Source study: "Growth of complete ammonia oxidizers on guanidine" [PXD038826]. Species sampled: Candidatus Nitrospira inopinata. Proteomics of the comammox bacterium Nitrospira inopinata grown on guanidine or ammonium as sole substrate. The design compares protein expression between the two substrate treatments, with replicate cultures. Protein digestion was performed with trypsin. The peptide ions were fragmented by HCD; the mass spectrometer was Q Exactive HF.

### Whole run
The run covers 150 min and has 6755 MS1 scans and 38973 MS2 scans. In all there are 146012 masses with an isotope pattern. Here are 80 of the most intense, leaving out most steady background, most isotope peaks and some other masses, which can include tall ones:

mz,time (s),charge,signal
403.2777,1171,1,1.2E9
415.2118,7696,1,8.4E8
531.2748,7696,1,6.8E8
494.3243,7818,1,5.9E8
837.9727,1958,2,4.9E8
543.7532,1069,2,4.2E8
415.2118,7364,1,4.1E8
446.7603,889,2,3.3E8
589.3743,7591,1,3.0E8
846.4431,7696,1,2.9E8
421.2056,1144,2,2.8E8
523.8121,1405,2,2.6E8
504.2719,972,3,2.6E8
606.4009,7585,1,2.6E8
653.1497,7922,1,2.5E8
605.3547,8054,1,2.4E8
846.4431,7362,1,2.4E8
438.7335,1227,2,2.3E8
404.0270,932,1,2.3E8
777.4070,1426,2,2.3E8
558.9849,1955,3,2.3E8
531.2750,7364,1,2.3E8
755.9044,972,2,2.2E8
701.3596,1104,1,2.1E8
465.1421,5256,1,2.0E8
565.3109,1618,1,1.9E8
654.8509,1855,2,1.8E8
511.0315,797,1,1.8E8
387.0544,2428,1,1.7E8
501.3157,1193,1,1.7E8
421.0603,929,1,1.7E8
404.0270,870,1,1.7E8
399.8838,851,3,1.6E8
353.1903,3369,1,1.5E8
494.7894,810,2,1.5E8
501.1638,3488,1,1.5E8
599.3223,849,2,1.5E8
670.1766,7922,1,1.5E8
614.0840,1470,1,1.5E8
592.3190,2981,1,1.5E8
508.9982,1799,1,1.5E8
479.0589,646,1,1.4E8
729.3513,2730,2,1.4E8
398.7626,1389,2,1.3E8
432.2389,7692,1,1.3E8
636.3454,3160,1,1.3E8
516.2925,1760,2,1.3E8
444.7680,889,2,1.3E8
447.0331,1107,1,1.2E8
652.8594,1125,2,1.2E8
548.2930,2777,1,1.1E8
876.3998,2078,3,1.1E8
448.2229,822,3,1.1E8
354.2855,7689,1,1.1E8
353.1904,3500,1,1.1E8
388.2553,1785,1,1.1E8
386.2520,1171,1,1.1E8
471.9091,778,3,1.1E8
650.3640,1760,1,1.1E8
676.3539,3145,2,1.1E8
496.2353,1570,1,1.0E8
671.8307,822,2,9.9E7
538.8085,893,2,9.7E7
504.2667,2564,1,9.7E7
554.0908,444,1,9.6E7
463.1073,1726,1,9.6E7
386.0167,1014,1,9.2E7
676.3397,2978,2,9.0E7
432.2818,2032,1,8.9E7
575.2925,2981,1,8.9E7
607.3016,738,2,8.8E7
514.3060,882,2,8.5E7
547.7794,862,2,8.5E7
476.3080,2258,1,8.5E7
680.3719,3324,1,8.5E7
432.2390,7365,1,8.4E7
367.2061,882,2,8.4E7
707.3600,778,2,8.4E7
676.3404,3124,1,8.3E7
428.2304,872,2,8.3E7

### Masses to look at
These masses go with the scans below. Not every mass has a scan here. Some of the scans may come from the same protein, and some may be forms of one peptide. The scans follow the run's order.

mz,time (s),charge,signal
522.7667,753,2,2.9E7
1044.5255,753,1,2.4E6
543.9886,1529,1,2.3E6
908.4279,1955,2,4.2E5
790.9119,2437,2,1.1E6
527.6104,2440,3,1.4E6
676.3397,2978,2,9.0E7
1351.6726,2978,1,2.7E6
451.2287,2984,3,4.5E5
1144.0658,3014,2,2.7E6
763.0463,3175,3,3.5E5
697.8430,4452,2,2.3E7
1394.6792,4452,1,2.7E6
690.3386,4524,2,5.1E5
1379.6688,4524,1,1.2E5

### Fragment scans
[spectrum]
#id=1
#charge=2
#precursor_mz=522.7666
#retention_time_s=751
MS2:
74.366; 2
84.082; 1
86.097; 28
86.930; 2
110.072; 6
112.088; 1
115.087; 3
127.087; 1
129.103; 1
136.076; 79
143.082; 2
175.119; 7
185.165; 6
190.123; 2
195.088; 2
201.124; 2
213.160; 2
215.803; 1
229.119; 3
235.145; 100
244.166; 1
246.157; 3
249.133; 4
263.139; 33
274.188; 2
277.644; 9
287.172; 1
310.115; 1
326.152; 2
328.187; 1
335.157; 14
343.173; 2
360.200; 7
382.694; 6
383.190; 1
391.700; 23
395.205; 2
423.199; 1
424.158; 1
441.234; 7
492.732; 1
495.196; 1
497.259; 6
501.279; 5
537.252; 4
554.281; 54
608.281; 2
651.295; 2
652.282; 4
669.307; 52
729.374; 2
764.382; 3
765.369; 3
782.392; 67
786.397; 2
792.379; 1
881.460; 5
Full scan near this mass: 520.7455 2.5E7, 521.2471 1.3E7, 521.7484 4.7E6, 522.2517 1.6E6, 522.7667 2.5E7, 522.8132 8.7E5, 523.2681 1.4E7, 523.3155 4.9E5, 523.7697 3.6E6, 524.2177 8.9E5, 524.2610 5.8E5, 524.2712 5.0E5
Sequence: YVIDGHNAR (almost certain, 99%)
Peak annotations:
86.097: imm(L/I)
110.072: imm(H)
112.088: imm(R-NH3)
136.076: imm(Y)
175.119: y1
185.165: VI-CO internal
195.088: GH internal
201.124: ID-CO internal
213.160: VI internal
229.119: ID internal
235.145: a2
246.157: y2
249.133: y4(2+)
263.139: b2
277.644: y5(2+)
310.115: DGH internal
326.152: y6-H2O(2+)
328.187: VID internal
335.157: y6(2+)
343.173: b6(2+)
360.200: y3
382.694: y7-H2O(2+)
383.190: y7-NH3(2+)
391.700: y7(2+)
423.199: IDGH internal
424.158: DGHN internal
441.234: y8(2+)
497.259: y4
537.252: y5-NH3
554.281: y5
651.295: y6-H2O
652.282: y6-NH3
669.307: y6
764.382: y7-H2O
765.369: y7-NH3
782.392: y7
881.460: y8

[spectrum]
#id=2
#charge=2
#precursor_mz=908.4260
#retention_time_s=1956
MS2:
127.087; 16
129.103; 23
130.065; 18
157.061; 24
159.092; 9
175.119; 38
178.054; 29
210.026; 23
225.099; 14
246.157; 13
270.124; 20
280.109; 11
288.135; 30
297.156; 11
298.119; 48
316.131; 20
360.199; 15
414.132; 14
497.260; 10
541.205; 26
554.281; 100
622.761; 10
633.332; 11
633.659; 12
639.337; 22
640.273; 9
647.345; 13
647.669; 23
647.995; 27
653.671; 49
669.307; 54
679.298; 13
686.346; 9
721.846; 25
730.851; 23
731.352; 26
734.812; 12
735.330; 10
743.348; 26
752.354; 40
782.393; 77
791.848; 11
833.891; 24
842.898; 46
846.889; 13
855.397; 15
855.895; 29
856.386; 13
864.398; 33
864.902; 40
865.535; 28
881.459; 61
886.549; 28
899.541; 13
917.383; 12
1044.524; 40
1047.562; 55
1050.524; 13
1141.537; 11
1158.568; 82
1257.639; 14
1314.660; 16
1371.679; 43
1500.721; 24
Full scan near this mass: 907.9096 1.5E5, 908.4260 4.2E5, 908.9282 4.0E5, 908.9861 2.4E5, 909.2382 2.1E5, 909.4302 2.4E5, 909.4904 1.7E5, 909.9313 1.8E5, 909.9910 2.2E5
Relative to scan 1, the neutral mass is about 771.32 Da heavier. Recurring here: that scan's y1, y2, y3, y4, y5, y6, y7 and y8.
Sequence: EWEGGVNYVIDGHNAR (almost certain, 99%)
Peak annotations:
159.092: imm(W)
175.119: y1
246.157: y2
288.135: a2
298.119: b2-H2O
316.131: b2
360.199: y3
497.260: y4
541.205: b5-H2O
554.281: y5
640.273: b6-H2O
669.307: y6
686.346: y13(2+)
782.393: y7
881.459: y8
917.383: b8-H2O
1044.524: y9
1141.537: y10-NH3
1158.568: y10
1257.639: y11
1314.660: y12
1371.679: y13
1500.721: y14

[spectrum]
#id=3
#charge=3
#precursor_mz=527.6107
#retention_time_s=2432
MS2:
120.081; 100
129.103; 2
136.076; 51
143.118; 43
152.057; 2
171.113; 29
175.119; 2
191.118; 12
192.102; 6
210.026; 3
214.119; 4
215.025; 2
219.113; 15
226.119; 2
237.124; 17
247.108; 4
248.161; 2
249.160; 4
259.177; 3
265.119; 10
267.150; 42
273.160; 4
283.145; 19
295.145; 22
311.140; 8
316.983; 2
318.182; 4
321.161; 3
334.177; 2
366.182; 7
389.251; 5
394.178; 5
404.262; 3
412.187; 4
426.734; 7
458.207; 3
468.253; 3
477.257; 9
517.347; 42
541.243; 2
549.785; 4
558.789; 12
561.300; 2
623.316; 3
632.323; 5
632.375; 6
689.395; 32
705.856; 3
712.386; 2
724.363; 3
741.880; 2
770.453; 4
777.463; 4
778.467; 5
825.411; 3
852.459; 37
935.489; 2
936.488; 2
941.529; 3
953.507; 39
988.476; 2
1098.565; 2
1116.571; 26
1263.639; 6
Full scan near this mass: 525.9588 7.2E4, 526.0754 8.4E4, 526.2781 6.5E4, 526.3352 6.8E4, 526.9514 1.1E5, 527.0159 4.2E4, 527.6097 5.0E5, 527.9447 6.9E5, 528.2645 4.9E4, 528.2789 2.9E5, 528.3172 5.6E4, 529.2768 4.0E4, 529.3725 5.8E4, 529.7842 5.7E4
Sequence: VAFFYTYGDLRTK (almost certain, 99%)
Peak annotations:
120.081: imm(F)
129.103: y1-H2O
136.076: imm(Y)
143.118: a2
171.113: b2
191.118: AF-CO internal
219.113: AF internal
237.124: YT-CO internal
247.108: YT-H2O internal
248.161: y2
259.177: y4(2+)
265.119: YT internal
267.150: FF-CO internal
283.145: FY-CO internal
295.145: FF internal
311.140: FY internal
318.182: b3
366.182: AFF internal
394.178: FYT-H2O internal
404.262: y3
412.187: FYT internal
426.734: y7(2+)
458.207: FFY internal
468.253: y8-H2O(2+)
477.257: y8(2+)
517.347: y4
549.785: y9-H2O(2+)
558.789: y9(2+)
623.316: y10-H2O(2+)
632.323: y10(2+)
632.375: y5
689.395: y6
705.856: y11(2+)
852.459: y7
935.489: y8-H2O
936.488: y8-NH3
953.507: y8
1098.565: y9-H2O
1116.571: y9
1263.639: y10

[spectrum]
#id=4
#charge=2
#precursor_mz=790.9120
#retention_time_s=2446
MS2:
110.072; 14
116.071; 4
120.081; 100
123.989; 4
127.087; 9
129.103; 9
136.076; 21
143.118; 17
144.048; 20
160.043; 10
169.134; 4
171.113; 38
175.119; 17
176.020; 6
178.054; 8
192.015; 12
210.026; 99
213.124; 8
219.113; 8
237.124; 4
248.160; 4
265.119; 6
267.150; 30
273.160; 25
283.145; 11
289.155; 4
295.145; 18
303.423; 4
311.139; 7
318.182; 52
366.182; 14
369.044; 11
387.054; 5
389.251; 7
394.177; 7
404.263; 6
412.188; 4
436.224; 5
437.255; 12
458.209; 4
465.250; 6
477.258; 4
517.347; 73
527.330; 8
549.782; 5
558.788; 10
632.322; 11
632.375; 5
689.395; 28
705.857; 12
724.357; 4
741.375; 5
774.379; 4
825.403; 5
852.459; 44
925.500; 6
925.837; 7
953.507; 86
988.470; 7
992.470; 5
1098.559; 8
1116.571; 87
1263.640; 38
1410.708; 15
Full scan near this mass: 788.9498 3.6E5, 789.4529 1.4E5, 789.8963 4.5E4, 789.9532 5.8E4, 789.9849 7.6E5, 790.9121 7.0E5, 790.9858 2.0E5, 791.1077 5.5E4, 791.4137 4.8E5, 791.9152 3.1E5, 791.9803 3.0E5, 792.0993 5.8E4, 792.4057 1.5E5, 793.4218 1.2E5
The same neutral mass as scan 3, in a different charge state and at about the same time. Recurring here: that scan's y7, y8, y8(2+), y9, y9(2+), y10, y10(2+) and y11(2+).
Sequence: VAFFYTYGDLRTK (almost certain, 99%)
Peak annotations:
120.081: imm(F)
129.103: y1-H2O
136.076: imm(Y)
143.118: a2
171.113: b2
219.113: AF internal
237.124: YT-CO internal
248.160: y2
265.119: YT internal
267.150: FF-CO internal
283.145: FY-CO internal
295.145: FF internal
311.139: FY internal
318.182: b3
366.182: AFF internal
394.177: FYT-H2O internal
404.263: y3
412.188: FYT internal
437.255: a4
458.209: FFY internal
465.250: b4
477.258: y8(2+)
517.347: y4
549.782: y9-H2O(2+)
558.788: y9(2+)
632.322: y10(2+)
632.375: y5
689.395: y6
705.857: y11(2+)
741.375: y12(2+)
852.459: y7
953.507: y8
1098.559: y9-H2O
1116.571: y9
1263.640: y10
1410.708: y11

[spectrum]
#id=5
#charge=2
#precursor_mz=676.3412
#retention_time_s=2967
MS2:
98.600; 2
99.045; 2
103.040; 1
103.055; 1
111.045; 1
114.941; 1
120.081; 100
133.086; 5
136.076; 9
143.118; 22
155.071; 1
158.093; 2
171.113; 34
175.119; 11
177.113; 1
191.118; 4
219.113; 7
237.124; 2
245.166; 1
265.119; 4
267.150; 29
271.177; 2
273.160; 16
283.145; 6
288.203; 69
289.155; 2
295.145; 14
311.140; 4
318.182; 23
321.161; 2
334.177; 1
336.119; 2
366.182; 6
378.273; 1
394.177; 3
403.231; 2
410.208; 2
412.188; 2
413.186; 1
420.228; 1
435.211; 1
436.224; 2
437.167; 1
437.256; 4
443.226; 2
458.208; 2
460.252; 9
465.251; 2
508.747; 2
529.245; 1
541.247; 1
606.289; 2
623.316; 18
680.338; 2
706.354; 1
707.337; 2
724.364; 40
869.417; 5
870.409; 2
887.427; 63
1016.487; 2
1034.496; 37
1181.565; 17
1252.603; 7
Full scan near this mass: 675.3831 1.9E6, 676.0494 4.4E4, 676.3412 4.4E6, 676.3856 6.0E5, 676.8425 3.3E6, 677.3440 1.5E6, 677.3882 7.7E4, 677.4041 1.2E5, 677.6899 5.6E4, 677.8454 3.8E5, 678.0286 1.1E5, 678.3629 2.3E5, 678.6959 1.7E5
Relative to scan 4, the neutral mass is about 229.14 Da lighter. Recurring here: scan 4's b2, b3 and b4. Moved by the same mass: scan 4's y3 to 175.119 (y1 here), y4 to 288.203 (y2 here), y5 to 403.231 (y3 here), y6 to 460.252 (y4 here), y7 to 623.316 (y5 here).
Sequence: VAFFYTYGDLR (almost certain, 99%)
Peak annotations:
120.081: imm(F)
136.076: imm(Y)
143.118: a2
158.093: y1-NH3
171.113: b2
175.119: y1
191.118: AF-CO internal
219.113: AF internal
237.124: YT-CO internal
265.119: YT internal
267.150: FF-CO internal
271.177: y2-NH3
283.145: FY-CO internal
288.203: y2
295.145: FF internal
311.140: FY internal
318.182: b3
336.119: YGD internal
366.182: AFF internal
394.177: FYT-H2O internal
403.231: y3
412.188: FYT internal
435.211: y7-H2O(2+)
437.167: TYGD internal
437.256: a4
443.226: y4-NH3
458.208: FFY internal
460.252: y4
465.251: b4
508.747: y8-H2O(2+)
529.245: AFFY internal
606.289: y5-NH3
623.316: y5
706.354: y6-H2O
707.337: y6-NH3
724.364: y6
869.417: y7-H2O
870.409: y7-NH3
887.427: y7
1016.487: y8-H2O
1034.496: y8
1181.565: y9
1252.603: y10

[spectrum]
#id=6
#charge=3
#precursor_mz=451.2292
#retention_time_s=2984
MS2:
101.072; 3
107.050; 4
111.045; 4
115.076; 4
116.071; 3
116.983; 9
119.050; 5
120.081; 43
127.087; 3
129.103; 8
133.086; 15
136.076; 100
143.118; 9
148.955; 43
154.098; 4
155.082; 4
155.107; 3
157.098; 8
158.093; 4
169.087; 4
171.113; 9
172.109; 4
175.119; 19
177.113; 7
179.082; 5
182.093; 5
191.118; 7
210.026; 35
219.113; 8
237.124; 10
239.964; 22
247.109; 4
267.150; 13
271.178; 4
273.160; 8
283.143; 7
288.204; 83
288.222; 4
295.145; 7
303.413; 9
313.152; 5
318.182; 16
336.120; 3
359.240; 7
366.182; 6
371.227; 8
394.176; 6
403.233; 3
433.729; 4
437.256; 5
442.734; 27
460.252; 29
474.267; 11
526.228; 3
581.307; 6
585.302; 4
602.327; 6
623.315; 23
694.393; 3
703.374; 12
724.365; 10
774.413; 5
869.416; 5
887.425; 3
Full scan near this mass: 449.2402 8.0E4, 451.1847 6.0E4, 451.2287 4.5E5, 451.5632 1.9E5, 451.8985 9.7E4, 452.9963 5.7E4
Same neutral mass as scan 5, at another charge and at about the same time. The peaks in common include scan 5's b3, y1, y2, y3, y4, y5, y6 and y7.
Sequence: VAFFYTYGDLR (almost certain, 99%)
Peak annotations:
120.081: imm(F)
136.076: imm(Y)
143.118: a2
158.093: y1-NH3
171.113: b2
175.119: y1
191.118: AF-CO internal
219.113: AF internal
267.150: FF-CO internal
271.178: y2-NH3
288.204: y2
295.145: FF internal
318.182: b3
336.120: YGD internal
366.182: AFF internal
403.233: y3
460.252: y4
623.315: y5
724.365: y6
869.416: y7-H2O
887.425: y7

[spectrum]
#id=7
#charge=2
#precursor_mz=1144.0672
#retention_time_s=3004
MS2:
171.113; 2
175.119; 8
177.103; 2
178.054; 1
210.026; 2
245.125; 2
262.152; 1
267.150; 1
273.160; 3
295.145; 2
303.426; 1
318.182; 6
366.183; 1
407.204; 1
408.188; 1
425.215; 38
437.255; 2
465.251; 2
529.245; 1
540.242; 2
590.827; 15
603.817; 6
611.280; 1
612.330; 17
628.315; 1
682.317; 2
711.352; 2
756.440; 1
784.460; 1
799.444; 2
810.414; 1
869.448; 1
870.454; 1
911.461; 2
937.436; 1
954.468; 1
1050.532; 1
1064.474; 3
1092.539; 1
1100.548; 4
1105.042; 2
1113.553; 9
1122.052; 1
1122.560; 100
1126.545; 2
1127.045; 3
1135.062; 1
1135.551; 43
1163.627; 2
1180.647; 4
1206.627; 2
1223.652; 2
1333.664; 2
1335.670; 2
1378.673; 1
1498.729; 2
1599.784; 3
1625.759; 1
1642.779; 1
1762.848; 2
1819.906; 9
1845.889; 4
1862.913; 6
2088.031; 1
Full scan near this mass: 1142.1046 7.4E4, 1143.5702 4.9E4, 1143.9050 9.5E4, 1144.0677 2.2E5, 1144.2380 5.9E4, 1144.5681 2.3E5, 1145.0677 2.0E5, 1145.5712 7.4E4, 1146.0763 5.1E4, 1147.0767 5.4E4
Against scan 3, the neutral mass is about 706.31 Da heavier. Recurring here: that scan's b2 and b3. Shifted by that mass, divided by the ion's charge: scan 3's y2 to 954.468 (y8 here), y4 to 1223.652 (y10 here), y4(2+) to 612.330 (y10(2+) here).
Sequence: VAFFYTYGDLRTK[Carbamyl]AADYSR (more likely than not, 80%); another sequence or form (less likely, 20%)
Peak annotations:
171.113: b2
175.119: y1
245.125: y2-NH3
262.152: y2
267.150: FF-CO internal
295.145: FF internal
318.182: b3
366.183: AFF internal
407.204: y3-H2O
408.188: y3-NH3
425.215: y3
437.255: a4
465.251: b4
529.245: AFFY internal
540.242: y4
603.817: y10-NH3(2+)
611.280: y5
612.330: y10(2+)
628.315: b5
682.317: y6
711.352: b6-H2O
937.436: y8-NH3
954.468: y8
1064.474: b9
1135.062: precursor-H2O(2+)
1135.551: precursor-NH3(2+)
1206.627: y10-NH3
1223.652: y10
1333.664: b11
1378.673: y12-NH3
1642.779: y14-NH3
1845.889: b16-NH3
1862.913: b16

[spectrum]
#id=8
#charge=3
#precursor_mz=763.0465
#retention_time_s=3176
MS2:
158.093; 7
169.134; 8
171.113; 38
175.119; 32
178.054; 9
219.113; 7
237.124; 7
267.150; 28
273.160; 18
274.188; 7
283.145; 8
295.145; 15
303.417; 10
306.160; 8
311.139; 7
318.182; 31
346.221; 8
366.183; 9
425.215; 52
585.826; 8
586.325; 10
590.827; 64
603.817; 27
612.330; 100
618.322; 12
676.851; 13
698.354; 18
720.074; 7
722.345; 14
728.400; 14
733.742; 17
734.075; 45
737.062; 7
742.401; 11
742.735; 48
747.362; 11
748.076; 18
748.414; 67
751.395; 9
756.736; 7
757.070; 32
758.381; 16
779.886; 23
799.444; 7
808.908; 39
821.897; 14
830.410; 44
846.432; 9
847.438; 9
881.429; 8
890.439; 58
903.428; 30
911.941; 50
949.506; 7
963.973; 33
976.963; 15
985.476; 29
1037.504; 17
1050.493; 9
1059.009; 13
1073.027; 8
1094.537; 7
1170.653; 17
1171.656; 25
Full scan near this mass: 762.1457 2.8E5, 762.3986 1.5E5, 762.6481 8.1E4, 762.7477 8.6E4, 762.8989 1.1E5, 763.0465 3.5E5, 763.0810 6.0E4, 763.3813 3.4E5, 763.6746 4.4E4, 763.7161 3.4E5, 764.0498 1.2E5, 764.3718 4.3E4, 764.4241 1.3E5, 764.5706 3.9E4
Against scan 3, the neutral mass is about 706.31 Da heavier. The peaks in common include that scan's b2 and b3. Shifted by that mass, divided by the ion's charge: scan 3's y4(2+) to 612.330 (y10(2+) here), y7(2+) to 779.886 (y13(2+) here), y8(2+) to 830.410 (y14(2+) here), y9(2+) to 911.941 (y15(2+) here), y10(2+) to 985.476 (y16(2+) here).
Sequence: VAFFYTYGDLRTK[Carbamyl]AADYSR (about even, 60%); another sequence or form (about even, 40%)
Peak annotations:
158.093: y1-NH3
171.113: b2
175.119: y1
318.182: b3
366.183: AFF internal
425.215: y3
603.817: y10-NH3(2+)
612.330: y10(2+)
698.354: y12(2+)
779.886: y13(2+)
821.897: y14-NH3(2+)
830.410: y14(2+)
903.428: y15-NH3(2+)
911.941: y15(2+)
976.963: y16-NH3(2+)
985.476: y16(2+)
1050.493: y17-NH3(2+)
1059.009: y17(2+)
1094.537: y18(2+)

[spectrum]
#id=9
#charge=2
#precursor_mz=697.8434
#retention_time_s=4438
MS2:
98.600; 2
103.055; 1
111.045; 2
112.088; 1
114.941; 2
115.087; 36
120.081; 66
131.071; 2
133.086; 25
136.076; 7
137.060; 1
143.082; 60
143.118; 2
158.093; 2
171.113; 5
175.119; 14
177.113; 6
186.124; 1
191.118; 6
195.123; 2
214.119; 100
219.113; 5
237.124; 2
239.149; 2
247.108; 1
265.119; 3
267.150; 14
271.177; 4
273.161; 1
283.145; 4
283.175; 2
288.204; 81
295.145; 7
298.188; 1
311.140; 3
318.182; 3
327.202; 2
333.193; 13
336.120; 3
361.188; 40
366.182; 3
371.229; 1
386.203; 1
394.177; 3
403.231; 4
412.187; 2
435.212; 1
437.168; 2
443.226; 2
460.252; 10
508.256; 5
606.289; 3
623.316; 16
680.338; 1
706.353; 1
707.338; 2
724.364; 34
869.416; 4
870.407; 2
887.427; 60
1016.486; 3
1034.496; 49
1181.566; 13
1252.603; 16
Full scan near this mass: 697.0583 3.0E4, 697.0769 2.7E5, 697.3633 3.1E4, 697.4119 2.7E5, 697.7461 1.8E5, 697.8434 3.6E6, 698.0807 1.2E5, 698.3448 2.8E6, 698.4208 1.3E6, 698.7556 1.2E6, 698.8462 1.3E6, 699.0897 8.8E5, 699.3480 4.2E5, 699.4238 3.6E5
Relative to scan 5, this peptide measures about 43.00 Da heavier. Recurring here: that scan's y3, y4, y5, y6, y7, y8, y9 and y10. Moved by the same mass: that scan's b2 to 214.119, b3 to 361.188, b4 to 508.256.
Sequence: [Carbamyl]-VAFFYTYGDLR (highly likely, 90%)
Peak annotations:
112.088: imm(R-NH3)
115.087: a1
120.081: imm(F)
136.076: imm(Y)
143.082: b1
158.093: y1-NH3
175.119: y1
186.124: a2
191.118: AF-CO internal
214.119: b2
219.113: AF internal
237.124: YT-CO internal
247.108: YT-H2O internal
265.119: YT internal
267.150: FF-CO internal
271.177: y2-NH3
283.145: FY-CO internal
288.204: y2
295.145: FF internal
311.140: FY internal
333.193: a3
336.120: YGD internal
361.188: b3
366.182: AFF internal
386.203: y3-NH3
394.177: FYT-H2O internal
403.231: y3
412.187: FYT internal
435.212: y7-H2O(2+)
437.168: TYGD internal
443.226: y4-NH3
460.252: y4
508.256: b4
606.289: y5-NH3
623.316: y5
706.353: y6-H2O
707.338: y6-NH3
724.364: y6
869.416: y7-H2O
870.407: y7-NH3
887.427: y7
1016.486: y8-H2O
1034.496: y8
1181.566: y9
1252.603: y10

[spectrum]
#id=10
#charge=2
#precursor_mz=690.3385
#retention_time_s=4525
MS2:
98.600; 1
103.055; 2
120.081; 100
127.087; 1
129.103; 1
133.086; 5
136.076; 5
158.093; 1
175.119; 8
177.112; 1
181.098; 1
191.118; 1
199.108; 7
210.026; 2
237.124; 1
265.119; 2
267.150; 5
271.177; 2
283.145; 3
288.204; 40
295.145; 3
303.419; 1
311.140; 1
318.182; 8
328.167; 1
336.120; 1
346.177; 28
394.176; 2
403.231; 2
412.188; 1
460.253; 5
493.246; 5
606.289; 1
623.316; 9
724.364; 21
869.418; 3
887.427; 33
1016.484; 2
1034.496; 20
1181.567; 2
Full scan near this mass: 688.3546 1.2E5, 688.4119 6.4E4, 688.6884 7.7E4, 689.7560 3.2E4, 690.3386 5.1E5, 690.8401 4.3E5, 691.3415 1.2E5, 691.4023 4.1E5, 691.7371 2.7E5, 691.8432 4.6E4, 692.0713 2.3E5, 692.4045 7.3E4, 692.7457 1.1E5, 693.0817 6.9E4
Relative to scan 5, the neutral mass is about 27.99 Da heavier. Shared peaks include that scan's y2, y3, y4, y5, y6, y7, y8 and y9. Shifted by that mass: that scan's b2 to 199.108, b3 to 346.177, b4 to 493.246.
Sequence: [Formyl]-VAFFYTYGDLR (highly likely, 90%)
Peak annotations:
120.081: imm(F)
136.076: imm(Y)
158.093: y1-NH3
175.119: y1
181.098: b2-H2O
199.108: b2
237.124: YT-CO internal
265.119: YT internal
267.150: FF-CO internal
271.177: y2-NH3
283.145: FY-CO internal
288.204: y2
295.145: FF internal
311.140: FY internal
318.182: a3
328.167: b3-H2O
336.120: YGD internal
346.177: b3
394.176: FYT-H2O internal
403.231: y3
412.188: FYT internal
460.253: y4
493.246: b4
606.289: y5-NH3
623.316: y5
724.364: y6
869.418: y7-H2O
887.427: y7
1016.484: y8-H2O
1034.496: y8
1181.567: y9

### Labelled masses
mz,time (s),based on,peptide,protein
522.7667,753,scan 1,YVIDGHNAR,Short chain amide porin (A0A0S4KUZ2)
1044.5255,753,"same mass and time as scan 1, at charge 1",YVIDGHNAR,Short chain amide porin (A0A0S4KUZ2)
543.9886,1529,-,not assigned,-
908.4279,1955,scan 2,EWEGGVNYVIDGHNAR,Short chain amide porin (A0A0S4KUZ2)
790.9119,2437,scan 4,VAFFYTYGDLRTK,Short chain amide porin (A0A0S4KUZ2)
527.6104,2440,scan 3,VAFFYTYGDLRTK,Short chain amide porin (A0A0S4KUZ2)
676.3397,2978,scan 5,VAFFYTYGDLR,Short chain amide porin (A0A0S4KUZ2)
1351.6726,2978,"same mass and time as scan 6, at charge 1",VAFFYTYGDLR,Short chain amide porin (A0A0S4KUZ2)
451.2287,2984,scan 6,VAFFYTYGDLR,Short chain amide porin (A0A0S4KUZ2)
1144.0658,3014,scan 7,VAFFYTYGDLRTK[Carbamyl]AADYSR (uncertain),"Short chain amide porin (A0A0S4KUZ2), if the peptide is right"
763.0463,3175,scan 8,VAFFYTYGDLRTK[Carbamyl]AADYSR (uncertain),"Short chain amide porin (A0A0S4KUZ2), if the peptide is right"
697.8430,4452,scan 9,[Carbamyl]-VAFFYTYGDLR,Short chain amide porin (A0A0S4KUZ2)
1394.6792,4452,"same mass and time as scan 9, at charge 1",[Carbamyl]-VAFFYTYGDLR,Short chain amide porin (A0A0S4KUZ2)
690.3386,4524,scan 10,[Formyl]-VAFFYTYGDLR,Short chain amide porin (A0A0S4KUZ2)
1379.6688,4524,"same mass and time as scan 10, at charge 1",[Formyl]-VAFFYTYGDLR,Short chain amide porin (A0A0S4KUZ2)

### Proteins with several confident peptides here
- Scans 1, 2, 3, 4, 5, 6, 9 and 10: 4 peptides of Short chain amide porin (NITINOP_2921, A0A0S4KUZ2, Candidatus Nitrospira). These scans cover residues 383-411 of its 435 residues. Scans 7 and 8 may belong here too.